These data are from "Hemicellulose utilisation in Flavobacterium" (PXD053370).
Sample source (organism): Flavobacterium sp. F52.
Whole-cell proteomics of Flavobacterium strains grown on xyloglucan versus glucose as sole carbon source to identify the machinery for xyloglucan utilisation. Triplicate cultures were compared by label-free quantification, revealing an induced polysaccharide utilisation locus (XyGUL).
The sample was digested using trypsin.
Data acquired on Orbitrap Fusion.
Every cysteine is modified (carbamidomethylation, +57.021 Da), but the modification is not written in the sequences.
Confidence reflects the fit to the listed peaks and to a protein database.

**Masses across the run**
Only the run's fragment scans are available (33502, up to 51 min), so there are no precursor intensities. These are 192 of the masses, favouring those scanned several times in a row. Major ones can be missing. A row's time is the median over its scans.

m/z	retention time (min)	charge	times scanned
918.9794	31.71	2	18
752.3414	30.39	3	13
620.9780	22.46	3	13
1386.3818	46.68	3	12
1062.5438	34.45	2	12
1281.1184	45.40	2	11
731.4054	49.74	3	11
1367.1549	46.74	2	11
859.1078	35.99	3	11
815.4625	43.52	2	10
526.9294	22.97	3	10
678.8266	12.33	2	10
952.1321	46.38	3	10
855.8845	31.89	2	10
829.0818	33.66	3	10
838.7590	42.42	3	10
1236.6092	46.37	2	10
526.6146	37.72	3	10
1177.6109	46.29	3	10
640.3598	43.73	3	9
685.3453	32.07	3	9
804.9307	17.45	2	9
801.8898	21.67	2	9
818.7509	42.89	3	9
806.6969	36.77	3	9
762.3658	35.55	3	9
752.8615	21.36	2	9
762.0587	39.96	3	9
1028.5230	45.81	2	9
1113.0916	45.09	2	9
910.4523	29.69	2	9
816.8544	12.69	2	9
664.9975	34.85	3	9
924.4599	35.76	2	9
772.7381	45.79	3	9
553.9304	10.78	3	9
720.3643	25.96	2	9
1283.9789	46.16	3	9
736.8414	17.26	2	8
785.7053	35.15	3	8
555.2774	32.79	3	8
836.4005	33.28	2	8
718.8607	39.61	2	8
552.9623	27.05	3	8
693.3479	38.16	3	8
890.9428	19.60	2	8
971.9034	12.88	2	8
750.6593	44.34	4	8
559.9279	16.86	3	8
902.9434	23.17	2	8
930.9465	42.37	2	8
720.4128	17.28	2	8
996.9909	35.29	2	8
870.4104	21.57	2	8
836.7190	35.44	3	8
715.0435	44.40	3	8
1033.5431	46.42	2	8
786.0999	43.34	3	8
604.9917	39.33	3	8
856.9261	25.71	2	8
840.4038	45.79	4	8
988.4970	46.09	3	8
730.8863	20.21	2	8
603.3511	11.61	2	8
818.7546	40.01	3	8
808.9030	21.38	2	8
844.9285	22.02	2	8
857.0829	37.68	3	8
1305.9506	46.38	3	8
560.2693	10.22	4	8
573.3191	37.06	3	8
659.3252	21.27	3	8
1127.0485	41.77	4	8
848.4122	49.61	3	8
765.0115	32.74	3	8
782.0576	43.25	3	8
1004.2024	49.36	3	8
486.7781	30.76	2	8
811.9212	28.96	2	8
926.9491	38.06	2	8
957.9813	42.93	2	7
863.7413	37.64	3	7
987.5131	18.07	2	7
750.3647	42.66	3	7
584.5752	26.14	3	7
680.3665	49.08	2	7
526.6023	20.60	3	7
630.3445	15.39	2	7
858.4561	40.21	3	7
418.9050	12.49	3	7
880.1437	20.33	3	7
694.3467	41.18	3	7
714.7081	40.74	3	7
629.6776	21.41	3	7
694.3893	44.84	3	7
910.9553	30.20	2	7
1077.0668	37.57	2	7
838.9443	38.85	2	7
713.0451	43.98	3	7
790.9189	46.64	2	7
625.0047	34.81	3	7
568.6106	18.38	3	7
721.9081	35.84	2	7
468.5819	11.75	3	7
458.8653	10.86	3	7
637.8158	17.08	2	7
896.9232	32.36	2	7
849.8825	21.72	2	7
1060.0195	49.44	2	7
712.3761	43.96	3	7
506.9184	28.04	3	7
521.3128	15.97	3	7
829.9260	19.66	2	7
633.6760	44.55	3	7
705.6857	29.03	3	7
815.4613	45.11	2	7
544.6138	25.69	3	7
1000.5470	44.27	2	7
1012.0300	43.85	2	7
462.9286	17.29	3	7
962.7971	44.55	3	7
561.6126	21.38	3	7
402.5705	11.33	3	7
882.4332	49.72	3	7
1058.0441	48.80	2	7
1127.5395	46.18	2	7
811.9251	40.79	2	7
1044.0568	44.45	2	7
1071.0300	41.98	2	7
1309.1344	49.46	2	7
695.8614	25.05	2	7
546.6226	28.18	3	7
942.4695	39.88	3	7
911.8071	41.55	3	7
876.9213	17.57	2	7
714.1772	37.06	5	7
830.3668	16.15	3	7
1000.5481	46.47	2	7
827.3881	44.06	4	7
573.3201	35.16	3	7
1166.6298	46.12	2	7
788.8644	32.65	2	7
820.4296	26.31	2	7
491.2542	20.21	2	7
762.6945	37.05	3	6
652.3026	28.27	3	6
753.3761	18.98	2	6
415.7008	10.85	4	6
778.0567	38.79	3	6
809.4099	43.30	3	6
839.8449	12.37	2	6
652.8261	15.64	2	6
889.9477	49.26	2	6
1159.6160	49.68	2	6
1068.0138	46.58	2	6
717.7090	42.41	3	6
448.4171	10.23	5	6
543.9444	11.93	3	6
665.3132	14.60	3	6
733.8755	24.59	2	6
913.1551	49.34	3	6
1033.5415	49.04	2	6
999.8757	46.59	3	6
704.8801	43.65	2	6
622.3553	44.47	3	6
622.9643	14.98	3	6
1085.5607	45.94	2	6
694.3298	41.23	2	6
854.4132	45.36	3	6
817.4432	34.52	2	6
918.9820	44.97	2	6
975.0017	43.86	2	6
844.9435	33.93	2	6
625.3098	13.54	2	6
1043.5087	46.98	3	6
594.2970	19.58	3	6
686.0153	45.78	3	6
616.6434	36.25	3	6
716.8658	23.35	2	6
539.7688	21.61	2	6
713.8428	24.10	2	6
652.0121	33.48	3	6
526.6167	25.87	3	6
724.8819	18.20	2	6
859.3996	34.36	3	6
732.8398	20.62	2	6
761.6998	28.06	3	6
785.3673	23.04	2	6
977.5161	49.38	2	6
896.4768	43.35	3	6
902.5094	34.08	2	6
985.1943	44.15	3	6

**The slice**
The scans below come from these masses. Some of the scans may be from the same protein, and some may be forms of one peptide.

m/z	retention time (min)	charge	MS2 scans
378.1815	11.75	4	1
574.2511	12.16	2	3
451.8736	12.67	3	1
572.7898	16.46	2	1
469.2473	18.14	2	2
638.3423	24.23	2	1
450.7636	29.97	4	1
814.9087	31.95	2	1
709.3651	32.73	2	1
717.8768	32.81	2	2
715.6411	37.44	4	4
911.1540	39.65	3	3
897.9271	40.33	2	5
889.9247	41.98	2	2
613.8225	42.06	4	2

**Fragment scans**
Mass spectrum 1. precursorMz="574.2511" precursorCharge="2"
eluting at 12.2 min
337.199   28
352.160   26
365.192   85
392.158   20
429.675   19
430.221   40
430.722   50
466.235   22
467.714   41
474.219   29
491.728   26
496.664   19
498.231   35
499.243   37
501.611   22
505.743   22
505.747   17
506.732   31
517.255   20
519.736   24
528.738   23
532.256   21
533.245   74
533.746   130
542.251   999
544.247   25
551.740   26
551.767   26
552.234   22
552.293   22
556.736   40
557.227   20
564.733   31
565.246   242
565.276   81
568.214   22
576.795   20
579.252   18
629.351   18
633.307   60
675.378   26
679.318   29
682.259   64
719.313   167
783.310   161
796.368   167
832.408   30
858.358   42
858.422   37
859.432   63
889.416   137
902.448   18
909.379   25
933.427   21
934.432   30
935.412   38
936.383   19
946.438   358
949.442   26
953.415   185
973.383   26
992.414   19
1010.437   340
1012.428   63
Annotation:
568.214  y4
682.259  y5
783.310  y6
392.158  y6 2+
953.415  y8
1010.437  y9
365.192  b4
466.235  b5
858.358  b8
973.383  b9
719.313  y6-CH4SO
889.416  y8-CH4SO
935.412  y8-H2O
936.383  y8-NH3
946.438  y9-CH4SO
992.414  y9-H2O
909.379  b9-CH4SO
337.199  a4
542.251  prec-CH4SO 2+
565.246  prec-H2O 2+
Rank 1: HGGITNMM(ox)DR [55%] or HGGITNM(ox)MDR [45%]
Localization is not certain.
From: Ketol-acid reductoisomerase (NADP(+)) (ilvC, A0AAC9D509, Flavobacterium anhuiense)
Probably co-isolated: DVHYTHYGR, 2+, precursor 574.27. Ions: b3 352.160, y5 633.307, y6 796.368, y7 933.427

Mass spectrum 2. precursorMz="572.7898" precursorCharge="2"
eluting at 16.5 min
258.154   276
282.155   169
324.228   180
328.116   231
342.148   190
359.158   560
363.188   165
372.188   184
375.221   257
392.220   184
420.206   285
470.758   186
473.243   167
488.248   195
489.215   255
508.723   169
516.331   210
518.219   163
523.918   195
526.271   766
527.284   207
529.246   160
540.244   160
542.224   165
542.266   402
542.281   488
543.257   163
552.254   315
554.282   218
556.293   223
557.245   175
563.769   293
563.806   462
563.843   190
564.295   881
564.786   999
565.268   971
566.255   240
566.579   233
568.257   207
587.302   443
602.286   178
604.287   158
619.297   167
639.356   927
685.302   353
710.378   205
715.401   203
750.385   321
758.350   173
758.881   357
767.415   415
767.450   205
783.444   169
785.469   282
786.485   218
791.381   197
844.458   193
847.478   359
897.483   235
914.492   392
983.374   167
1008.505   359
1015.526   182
Annotation:
526.271  y5
639.356  y6
767.415  y7
914.492  y8
619.297  b5
750.385  y7-NH3
602.286  b5-NH3
Rank 1: TEFQLAGNHK [90%]
Probably co-isolated: KDDPILVSEK, 2+, precursor 572.32. Ions: b3 359.158, y3 363.188, y7 785.469, y9 1015.526

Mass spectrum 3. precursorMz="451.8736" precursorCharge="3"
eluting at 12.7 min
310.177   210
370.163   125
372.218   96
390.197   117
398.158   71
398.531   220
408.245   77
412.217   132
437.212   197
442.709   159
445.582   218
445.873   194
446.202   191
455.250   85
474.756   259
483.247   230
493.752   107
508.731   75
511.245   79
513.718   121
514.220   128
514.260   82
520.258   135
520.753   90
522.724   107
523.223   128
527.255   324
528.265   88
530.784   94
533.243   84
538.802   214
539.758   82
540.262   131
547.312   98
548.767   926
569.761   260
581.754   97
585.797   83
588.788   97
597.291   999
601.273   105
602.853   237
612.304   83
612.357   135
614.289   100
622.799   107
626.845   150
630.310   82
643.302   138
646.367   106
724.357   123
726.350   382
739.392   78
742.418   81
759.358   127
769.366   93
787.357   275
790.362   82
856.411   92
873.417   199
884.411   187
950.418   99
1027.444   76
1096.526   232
Annotation:
310.177  y2
724.357  y5
412.217  y6 2+
520.258  y8 2+
1096.526  y9
548.767  y9 2+
597.291  y10 2+
398.531  y10 3+
522.724  b9 2+
511.245  y8-H2O 2+
539.758  y9-H2O 2+
540.262  y9-NH3 2+
588.788  y10-NH3 2+
513.718  b9-H2O 2+
514.220  b9-NH3 2+
445.873  prec-H2O 3+
446.202  prec-NH3 3+
514.260  int EVRE
523.223  b9 2+ iso1
Rank 1: CPGSEVREEYK [99%]
From: Ketol-acid reductoisomerase (NADP(+)) (ilvC, A0AAC9D509, Flavobacterium anhuiense)

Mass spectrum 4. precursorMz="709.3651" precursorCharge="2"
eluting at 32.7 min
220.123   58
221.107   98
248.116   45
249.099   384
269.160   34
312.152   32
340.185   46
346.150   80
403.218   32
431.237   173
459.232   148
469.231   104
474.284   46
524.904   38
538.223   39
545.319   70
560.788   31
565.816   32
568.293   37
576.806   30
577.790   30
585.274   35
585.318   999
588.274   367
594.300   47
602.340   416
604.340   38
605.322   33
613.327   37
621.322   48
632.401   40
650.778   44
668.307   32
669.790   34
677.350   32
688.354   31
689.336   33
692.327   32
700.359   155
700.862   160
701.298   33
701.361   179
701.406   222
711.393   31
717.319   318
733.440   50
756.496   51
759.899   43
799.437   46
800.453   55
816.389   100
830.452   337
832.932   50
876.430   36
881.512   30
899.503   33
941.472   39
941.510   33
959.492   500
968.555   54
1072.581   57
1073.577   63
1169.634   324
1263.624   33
Annotation:
474.284  y3
545.319  y4
602.340  y5
701.406  y6
830.452  y7
959.492  y8
1072.581  y9
1169.634  y10
585.318  y10 2+
249.099  b2
346.150  b3
459.232  b4
588.274  b5
717.319  b6
816.389  b7
941.472  y8-H2O
576.806  y10-NH3 2+
221.107  a2
431.237  a4
700.359  prec-H2O 2+
340.185  int PIE
469.231  int PIEE
568.293  int PIEEV
700.862  prec-H2O 2+ iso1
701.361  prec-H2O 2+ iso2
1073.577  y9 iso1
Rank 1: (pyro)-QHPIEEVGAWLR [99%]
From: Ketol-acid reductoisomerase (NADP(+)) (ilvC, A0AAC9D509, Flavobacterium anhuiense)

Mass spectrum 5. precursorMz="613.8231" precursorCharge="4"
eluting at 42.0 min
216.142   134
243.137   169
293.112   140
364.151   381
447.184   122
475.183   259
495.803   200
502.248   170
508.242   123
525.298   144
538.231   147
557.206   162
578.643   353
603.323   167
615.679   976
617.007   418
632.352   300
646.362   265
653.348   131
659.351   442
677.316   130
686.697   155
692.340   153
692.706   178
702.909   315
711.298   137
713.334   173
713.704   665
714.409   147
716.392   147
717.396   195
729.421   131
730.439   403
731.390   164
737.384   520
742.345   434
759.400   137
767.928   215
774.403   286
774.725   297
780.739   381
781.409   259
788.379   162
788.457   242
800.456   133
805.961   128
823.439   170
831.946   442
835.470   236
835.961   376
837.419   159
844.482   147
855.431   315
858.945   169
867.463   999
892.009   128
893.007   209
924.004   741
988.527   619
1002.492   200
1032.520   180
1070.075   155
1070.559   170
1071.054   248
Annotation:
646.362  y10 2+
702.909  y11 2+
831.946  y13 2+
867.463  y14 2+
578.643  y14 3+
924.004  y15 2+
988.527  y16 2+
659.351  y16 3+
1070.075  y17 2+
713.704  y17 3+
737.384  y18 3+
243.137  b2
759.400  b13 2+
823.439  y13-NH3 2+
835.470  y14-CH4SO 2+
858.945  y14-NH3 2+
892.009  y15-CH4SO 2+
364.151  int EAY
Rank 1: IEAYELAEELKDIM(ox)RPLFQK [90%]
From: Ketol-acid reductoisomerase (NADP(+)) (ilvC, A0AAC9D509, Flavobacterium anhuiense)

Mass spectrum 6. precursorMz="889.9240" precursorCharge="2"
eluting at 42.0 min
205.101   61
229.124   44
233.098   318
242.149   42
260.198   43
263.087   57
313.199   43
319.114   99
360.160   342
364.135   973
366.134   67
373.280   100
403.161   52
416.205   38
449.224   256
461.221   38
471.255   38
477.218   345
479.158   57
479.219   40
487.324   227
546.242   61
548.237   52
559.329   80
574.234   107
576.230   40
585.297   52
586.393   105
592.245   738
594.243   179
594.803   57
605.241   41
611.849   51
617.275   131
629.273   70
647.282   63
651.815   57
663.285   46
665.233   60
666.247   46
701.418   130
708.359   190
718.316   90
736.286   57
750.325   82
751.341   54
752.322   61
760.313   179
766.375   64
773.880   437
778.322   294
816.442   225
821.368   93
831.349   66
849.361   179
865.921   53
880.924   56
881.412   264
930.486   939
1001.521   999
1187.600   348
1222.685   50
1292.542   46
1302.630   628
Annotation:
260.198  y2
373.280  y3
487.324  y4
586.393  y5
701.418  y6
816.442  y7
930.486  y8
1001.521  y9
1187.600  y10
1302.630  y11
651.815  y11 2+
708.359  y12 2+
773.880  y13 2+
233.098  b2
364.135  b3
477.218  b4
592.245  b5
778.322  b6
849.361  b7
1292.542  b11
585.297  y10-H2O 2+
574.234  b5-H2O
760.313  b6-H2O
831.349  b7-H2O
205.101  a2
449.224  a4
750.325  a6
821.368  a7
880.924  prec-H2O 2+
881.412  prec-NH3 2+
263.087  int MM
360.160  int MID
Rank 1: TMMIDWANDDVNLLK [99%]
From: Ketol-acid reductoisomerase (NADP(+)) (ilvC, A0AAC9D509, Flavobacterium anhuiense)

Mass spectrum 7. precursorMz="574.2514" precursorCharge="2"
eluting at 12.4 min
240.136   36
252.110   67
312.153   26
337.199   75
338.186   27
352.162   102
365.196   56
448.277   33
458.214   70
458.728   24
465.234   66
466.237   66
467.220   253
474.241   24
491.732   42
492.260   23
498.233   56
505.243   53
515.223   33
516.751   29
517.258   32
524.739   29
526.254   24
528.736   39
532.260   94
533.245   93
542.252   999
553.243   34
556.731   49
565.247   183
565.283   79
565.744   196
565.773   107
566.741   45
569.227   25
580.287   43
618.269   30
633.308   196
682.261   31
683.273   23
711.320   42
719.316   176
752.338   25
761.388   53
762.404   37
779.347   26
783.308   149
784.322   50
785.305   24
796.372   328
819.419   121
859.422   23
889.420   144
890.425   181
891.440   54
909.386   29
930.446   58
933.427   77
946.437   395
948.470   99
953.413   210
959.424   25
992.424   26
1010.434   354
Annotation:
682.261  y5
783.308  y6
953.413  y8
1010.434  y9
252.110  b3
466.237  b5
711.320  b7
889.420  y8-CH4SO
946.437  y9-CH4SO
992.424  y9-H2O
909.386  b9-CH4SO
542.252  prec-CH4SO 2+
565.247  prec-H2O 2+
565.744  prec-H2O 2+ iso1
Rank 1: HGGITNMM(ox)DR [95%]
From: Ketol-acid reductoisomerase (NADP(+)) (ilvC, A0AAC9D509, Flavobacterium anhuiense)
Probably co-isolated: DVHYTHYGR, 2+, precursor 574.27. Ions: b3 352.162, b4 515.223, y4 532.260, y5 633.308, y6 796.372, y7 933.427

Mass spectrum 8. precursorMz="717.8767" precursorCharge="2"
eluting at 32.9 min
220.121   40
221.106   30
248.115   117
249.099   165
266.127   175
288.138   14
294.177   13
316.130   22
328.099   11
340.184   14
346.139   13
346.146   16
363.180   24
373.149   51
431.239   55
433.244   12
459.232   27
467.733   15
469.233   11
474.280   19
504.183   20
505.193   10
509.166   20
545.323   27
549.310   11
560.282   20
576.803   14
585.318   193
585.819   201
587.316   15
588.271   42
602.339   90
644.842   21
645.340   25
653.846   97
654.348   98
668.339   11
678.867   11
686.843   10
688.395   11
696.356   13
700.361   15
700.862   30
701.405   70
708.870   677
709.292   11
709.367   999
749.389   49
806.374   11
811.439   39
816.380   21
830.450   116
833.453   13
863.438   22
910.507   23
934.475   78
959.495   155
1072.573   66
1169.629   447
Against scan 4, this peptide measures about 17.02 Da heavier. The peaks in common include scan 4's y4, y5, y6, y7, y8, y9, y10 and y10 2+. Shifted by that mass: that scan's b2 to 266.127, b3 to 363.180.
Annotation:
474.280  y3
545.323  y4
602.339  y5
701.405  y6
830.450  y7
959.495  y8
1072.573  y9
1169.629  y10
585.318  y10 2+
653.846  y11 2+
266.127  b2
363.180  b3
576.803  y10-NH3 2+
644.842  y11-H2O 2+
645.340  y11-NH3 2+
248.115  b2-H2O
249.099  b2-NH3
346.146  b3-NH3
459.232  b4-NH3
588.271  b5-NH3
816.380  b7-NH3
708.870  prec-H2O 2+
709.367  prec-NH3 2+
340.184  int PIE
585.819  y10 2+ iso1
654.348  y11 2+ iso1
Rank 1: QHPIEEVGAWLR [99%]
From: Ketol-acid reductoisomerase (NADP(+)) (ilvC, A0AAC9D509, Flavobacterium anhuiense)

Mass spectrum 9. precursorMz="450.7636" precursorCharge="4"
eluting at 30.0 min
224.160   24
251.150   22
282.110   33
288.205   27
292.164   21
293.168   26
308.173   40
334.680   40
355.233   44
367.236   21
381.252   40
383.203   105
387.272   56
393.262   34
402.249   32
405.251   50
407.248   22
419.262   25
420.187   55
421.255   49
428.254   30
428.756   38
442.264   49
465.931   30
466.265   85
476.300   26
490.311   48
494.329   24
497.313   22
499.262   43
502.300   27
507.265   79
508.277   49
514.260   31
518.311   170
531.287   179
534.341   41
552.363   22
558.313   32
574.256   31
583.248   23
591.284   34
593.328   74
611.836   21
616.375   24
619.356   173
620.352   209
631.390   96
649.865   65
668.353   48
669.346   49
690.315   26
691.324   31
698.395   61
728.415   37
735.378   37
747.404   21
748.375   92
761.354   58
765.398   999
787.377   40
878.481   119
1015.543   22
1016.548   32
Annotation:
288.205  y2
402.249  y3
531.287  y4
668.353  y5
334.680  y5 2+
765.398  y6
383.203  y6 2+
878.481  y7
1015.543  y8
508.277  y8 2+
593.328  y10 2+
649.865  y11 2+
698.395  y12 2+
465.931  y12 3+
292.164  b2
405.251  b3
502.300  b4
518.311  b9 2+
514.260  y4-NH3
748.375  y6-NH3
499.262  y8-H2O 2+
251.150  int HI
308.173  int AVH
381.252  int PLAV
421.255  int LAVH
591.284  int PHENL
631.390  int PLAVHI
Rank 1: YKLPLAVHIPHENLR [99%]

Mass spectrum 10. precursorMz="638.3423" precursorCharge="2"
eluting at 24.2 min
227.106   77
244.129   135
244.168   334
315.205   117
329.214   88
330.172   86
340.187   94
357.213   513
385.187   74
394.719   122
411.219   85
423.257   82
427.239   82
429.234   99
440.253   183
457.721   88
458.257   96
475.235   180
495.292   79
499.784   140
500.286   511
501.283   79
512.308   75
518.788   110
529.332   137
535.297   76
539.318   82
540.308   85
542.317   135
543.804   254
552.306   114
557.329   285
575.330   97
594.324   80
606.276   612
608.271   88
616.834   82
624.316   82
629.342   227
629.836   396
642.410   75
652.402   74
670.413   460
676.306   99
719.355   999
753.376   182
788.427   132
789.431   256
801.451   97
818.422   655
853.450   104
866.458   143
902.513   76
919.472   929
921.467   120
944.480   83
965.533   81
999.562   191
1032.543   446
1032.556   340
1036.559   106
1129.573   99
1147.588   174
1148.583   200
Annotation:
244.168  y2
315.205  y3
475.235  y4
606.276  y5
719.355  y6
818.422  y7
919.472  y8
1032.556  y9
1147.588  y10
244.129  b2
357.213  b3
458.257  b4
557.329  b5
670.413  b6
801.451  b7
1129.573  b10
227.106  b2-NH3
340.187  b3-NH3
440.253  b4-H2O
539.318  b5-H2O
540.308  b5-NH3
652.402  b6-H2O
329.214  a3
529.332  a5
629.342  prec-H2O 2+
629.836  prec-NH3 2+
429.234  int DITV
1148.583  y10 iso1
Rank 1: KDITVIMCAPK [99%]
From: Ketol-acid reductoisomerase (NADP(+)) (ilvC, A0AAC9D509, Flavobacterium anhuiense)

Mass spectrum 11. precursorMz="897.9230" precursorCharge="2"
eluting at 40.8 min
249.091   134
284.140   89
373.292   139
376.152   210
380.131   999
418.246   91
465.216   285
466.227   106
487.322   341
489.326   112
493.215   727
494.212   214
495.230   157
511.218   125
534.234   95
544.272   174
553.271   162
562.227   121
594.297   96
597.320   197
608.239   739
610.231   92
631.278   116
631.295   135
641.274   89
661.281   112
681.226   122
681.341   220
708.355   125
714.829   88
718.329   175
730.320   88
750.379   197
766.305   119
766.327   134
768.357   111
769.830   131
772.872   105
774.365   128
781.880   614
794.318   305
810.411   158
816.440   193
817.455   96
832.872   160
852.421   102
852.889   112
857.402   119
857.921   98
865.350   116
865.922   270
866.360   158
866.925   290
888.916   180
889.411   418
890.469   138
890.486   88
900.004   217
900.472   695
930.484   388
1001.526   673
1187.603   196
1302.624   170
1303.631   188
Compared with scan 6, this peptide measures about 16.00 Da heavier. Shared peaks include scan 6's y4, y7, y8, y9, y10, y11 and y12 2+. Shifted by that mass: that scan's b3 to 380.131, b4 to 493.215, b5 to 608.239, b6 to 794.318, b7 to 865.350.
Annotation:
487.322  y4
816.440  y7
930.484  y8
1001.526  y9
1187.603  y10
594.297  y10 2+
1302.624  y11
708.355  y12 2+
781.880  y13 2+
380.131  b3
493.215  b4
608.239  b5
794.318  b6
865.350  b7
772.872  y13-H2O 2+
730.320  b6-CH4SO
465.216  a4
766.327  a6
865.922  prec-CH4SO 2+
888.916  prec-H2O 2+
889.411  prec-NH3 2+
376.152  int M(ox)ID
562.227  int M(ox)IDW
1303.631  y11 iso1
Rank 1: TMM(ox)IDWANDDVNLLK [70%] or TM(ox)MIDWANDDVNLLK [25%]
Localization is not certain.
From: Ketol-acid reductoisomerase (NADP(+)) (ilvC, A0AAC9D509, Flavobacterium anhuiense)

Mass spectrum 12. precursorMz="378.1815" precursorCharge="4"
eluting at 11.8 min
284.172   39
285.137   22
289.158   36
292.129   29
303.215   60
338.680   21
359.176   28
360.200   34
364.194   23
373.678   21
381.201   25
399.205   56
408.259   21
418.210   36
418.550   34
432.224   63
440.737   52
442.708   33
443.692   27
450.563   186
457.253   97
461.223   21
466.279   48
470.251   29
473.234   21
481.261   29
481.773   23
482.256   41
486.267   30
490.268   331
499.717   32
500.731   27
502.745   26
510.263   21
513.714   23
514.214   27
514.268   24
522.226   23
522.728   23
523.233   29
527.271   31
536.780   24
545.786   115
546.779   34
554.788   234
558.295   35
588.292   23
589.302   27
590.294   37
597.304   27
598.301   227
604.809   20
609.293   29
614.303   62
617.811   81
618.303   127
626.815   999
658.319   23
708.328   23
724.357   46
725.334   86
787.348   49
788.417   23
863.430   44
Compared with scan 3, the neutral mass is about 156.10 Da heavier. Recurring here: scan 3's b9 2+. Moved by the same mass, divided by the ion's charge: that scan's y2 to 466.279 (y3 here), y6 2+ to 490.268 (y7 2+ here), y8 2+ to 598.301 (y9 2+ here), y9 2+ to 626.815 (y10 2+ here), y10 3+ to 450.563 (y11 3+ here).
Annotation:
303.215  y2
466.279  y3
724.357  y5
440.737  y6 2+
490.268  y7 2+
554.788  y8 2+
598.301  y9 2+
399.205  y9 3+
626.815  y10 2+
418.210  y10 3+
450.563  y11 3+
522.728  b9 2+
289.158  y4-H2O 2+
863.430  y6-NH3
432.224  y6-NH3 2+
481.261  y7-H2O 2+
545.786  y8-H2O 2+
589.302  y9-H2O 2+
617.811  y10-H2O 2+
618.303  y10-NH3 2+
513.714  b9-H2O 2+
514.214  b9-NH3 2+
373.678  prec-H2O 4+
523.233  b9 2+ iso1
Rank 1: CPGSEVREEYKR [99%]
From: Ketol-acid reductoisomerase (NADP(+)) (ilvC, A0AAC9D509, Flavobacterium anhuiense)

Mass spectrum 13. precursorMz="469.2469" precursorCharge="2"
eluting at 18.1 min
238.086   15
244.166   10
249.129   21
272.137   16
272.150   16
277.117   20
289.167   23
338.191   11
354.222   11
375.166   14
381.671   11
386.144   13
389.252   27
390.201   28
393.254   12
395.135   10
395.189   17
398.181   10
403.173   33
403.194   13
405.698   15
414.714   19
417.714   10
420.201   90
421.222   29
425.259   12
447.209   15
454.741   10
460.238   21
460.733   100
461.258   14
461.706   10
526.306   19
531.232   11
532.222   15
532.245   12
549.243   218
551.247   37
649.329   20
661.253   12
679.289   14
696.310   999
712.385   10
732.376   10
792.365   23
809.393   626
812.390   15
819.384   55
Annotation:
420.201  y3
549.243  y4
696.310  y5
809.393  y6
389.252  b3
649.329  b5
272.137  y2-NH3
403.173  y3-NH3
531.232  y4-H2O
532.222  y4-NH3
679.289  y5-NH3
792.365  y6-NH3
460.238  prec-H2O 2+
460.733  prec-NH3 2+
277.117  int FE
390.201  int LFE
Rank 1: KLFEMNR [99%]
From: Ketol-acid reductoisomerase (NADP(+)) (ilvC, A0AAC9D509, Flavobacterium anhuiense)

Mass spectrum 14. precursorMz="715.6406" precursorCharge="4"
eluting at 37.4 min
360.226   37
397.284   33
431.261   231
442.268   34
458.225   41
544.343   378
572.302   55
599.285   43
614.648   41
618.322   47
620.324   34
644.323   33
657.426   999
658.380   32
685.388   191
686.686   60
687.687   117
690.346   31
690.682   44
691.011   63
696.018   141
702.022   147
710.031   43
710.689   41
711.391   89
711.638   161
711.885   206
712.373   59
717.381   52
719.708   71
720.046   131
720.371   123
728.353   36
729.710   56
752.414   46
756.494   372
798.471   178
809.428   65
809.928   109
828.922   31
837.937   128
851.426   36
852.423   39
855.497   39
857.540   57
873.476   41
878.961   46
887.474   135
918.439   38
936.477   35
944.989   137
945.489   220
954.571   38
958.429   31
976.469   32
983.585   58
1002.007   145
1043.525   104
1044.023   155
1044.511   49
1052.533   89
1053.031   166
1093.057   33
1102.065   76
Annotation:
360.226  y3
431.261  y4
544.343  y5
657.426  y6
756.494  y7
857.540  y8
572.302  b5
685.388  b6
798.471  b7
855.497  b8
983.585  b9
809.428  b15 2+
837.937  b16 2+
887.474  b17 2+
944.989  b18 2+
1002.007  b19 2+
1052.533  b20 2+
702.022  b20 3+
1102.065  b21 2+
954.571  y9-NH3
828.922  b16-H2O 2+
878.961  b17-NH3 2+
936.477  b18-NH3 2+
1043.525  b20-H2O 2+
1044.023  b20-NH3 2+
1093.057  b21-H2O 2+
711.391  prec-NH3 4+
397.284  int VLIA
442.268  int TNII
458.225  int ETNI
711.638  prec-NH3 4+ iso1
711.885  prec-NH3 4+ iso2
809.928  b15 2+ iso1
945.489  b18 2+ iso1
1053.031  b20 2+ iso1
Rank 1: KVETNIIGKPFSTSN(deam)GVDNTVLIAVNK [70%]
From: Ketol-acid reductoisomerase (NADP(+)) (ilvC, A0AAC9D509, Flavobacterium anhuiense), if the peptide is right

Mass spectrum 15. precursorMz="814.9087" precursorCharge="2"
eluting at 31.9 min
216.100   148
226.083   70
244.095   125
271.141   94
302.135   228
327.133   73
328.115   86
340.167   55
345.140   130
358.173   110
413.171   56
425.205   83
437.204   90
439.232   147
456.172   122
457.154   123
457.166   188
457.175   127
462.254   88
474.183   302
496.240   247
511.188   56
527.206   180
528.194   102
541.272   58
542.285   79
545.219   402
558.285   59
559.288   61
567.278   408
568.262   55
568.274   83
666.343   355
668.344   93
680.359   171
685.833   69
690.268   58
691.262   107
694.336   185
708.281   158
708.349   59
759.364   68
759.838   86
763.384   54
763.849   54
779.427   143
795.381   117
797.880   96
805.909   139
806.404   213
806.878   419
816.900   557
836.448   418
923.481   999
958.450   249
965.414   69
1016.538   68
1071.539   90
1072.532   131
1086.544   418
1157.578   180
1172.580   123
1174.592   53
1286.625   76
Annotation:
680.359  y6
795.381  y7
958.450  y8
1071.539  y9
1172.580  y10
708.349  y13 2+
271.141  b3
358.173  b4
558.285  b6
340.167  b4-H2O
439.232  b5-H2O
541.272  b6-NH3
805.909  prec-H2O 2+
806.404  prec-NH3 2+
Rank 1: NVGSVTLYDSPTFTK [99%]
Probably co-isolated: NETEAYSGLVAAYDK, 2+, precursor 815.88. Ions: b3 345.140, y3 425.205, b4 474.183, y4 496.240, b5 545.219, y5 567.278, y6 666.343, b6 708.281, y7 779.427, y8 836.448, y9 923.481, b9 965.414, y10 1086.544, y11 1157.578, y12 1286.625

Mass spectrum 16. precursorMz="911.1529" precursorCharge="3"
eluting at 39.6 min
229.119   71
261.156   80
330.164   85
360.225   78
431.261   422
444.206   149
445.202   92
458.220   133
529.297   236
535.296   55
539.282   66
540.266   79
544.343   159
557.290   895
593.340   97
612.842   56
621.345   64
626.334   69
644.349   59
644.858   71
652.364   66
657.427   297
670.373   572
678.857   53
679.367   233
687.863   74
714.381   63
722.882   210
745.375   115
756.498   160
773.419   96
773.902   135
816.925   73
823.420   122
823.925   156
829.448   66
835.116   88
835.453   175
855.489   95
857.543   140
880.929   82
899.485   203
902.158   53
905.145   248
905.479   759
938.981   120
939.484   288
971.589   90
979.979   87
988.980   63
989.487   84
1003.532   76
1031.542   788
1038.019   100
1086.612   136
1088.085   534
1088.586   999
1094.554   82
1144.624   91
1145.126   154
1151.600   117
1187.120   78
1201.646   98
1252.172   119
Annotation:
261.156  y2
360.225  y3
431.261  y4
544.343  y5
657.427  y6
756.498  y7
857.543  y8
971.589  y9
1086.612  y10
593.340  y11 2+
679.367  y13 2+
722.882  y14 2+
773.419  y15 2+
816.925  y16 2+
938.981  y18 2+
1031.542  y20 2+
1088.085  y21 2+
1144.624  y22 2+
1201.646  y23 2+
1252.172  y24 2+
835.116  y24 3+
229.119  b2
330.164  b3
444.206  b4
557.290  b5
670.373  b6
855.489  b8
644.349  b12 2+
687.863  b13 2+
745.375  b14 2+
823.420  b16 2+
880.929  b17 2+
1038.019  b20 2+
1094.554  b21 2+
535.296  y10-NH3 2+
612.842  y12-H2O 2+
714.381  y14-NH3 2+
539.282  b5-H2O
540.266  b5-NH3
652.364  b6-H2O
678.857  b13-H2O 2+
979.979  b19-NH3 2+
529.297  a5
905.145  prec-H2O 3+
905.479  prec-NH3 3+
458.220  int ETNI
823.925  b16 2+ iso1
835.453  y24 3+ iso1
1088.586  y21 2+ iso1
1145.126  y22 2+ iso1
Rank 1: VETNIIGKPFSTSN(deam)GVDNTVLIAVNK [98%]
From: Ketol-acid reductoisomerase (NADP(+)) (ilvC, A0AAC9D509, Flavobacterium anhuiense)

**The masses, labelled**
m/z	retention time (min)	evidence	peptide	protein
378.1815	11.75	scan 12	CPGSEVREEYKR	ilvC
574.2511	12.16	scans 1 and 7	HGGITNMM(ox)DR	ilvC
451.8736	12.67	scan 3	CPGSEVREEYK	ilvC
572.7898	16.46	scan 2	TEFQLAGNHK	-
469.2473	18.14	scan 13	KLFEMNR	ilvC
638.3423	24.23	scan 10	KDITVIMCAPK	ilvC
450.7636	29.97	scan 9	YKLPLAVHIPHENLR	-
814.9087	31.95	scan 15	NVGSVTLYDSPTFTK	-
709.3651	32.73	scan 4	(pyro)-QHPIEEVGAWLR	ilvC
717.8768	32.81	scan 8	QHPIEEVGAWLR	ilvC
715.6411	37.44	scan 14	KVETNIIGKPFSTSN(deam)GVDNTVLIAVNK (uncertain)	ilvC, if the peptide is right
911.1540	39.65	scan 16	VETNIIGKPFSTSN(deam)GVDNTVLIAVNK	ilvC
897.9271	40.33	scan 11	TMM(ox)IDWANDDVNLLK (site uncertain)	ilvC
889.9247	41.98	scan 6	TMMIDWANDDVNLLK	ilvC
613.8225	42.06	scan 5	IEAYELAEELKDIM(ox)RPLFQK	ilvC

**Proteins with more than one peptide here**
- Scans 1, 3, 4, 5, 6, 7, 8, 10, 11, 12, 13 and 16: 9 peptides of Ketol-acid reductoisomerase (NADP(+)) (ilvC, A0AAC9D509, Flavobacterium anhuiense). These scans cover residues 145-167, 267-276, 283-302, 315-329, 405-411, 439-464 and 468-479 of its 489 residues. Scan 14 may belong here too.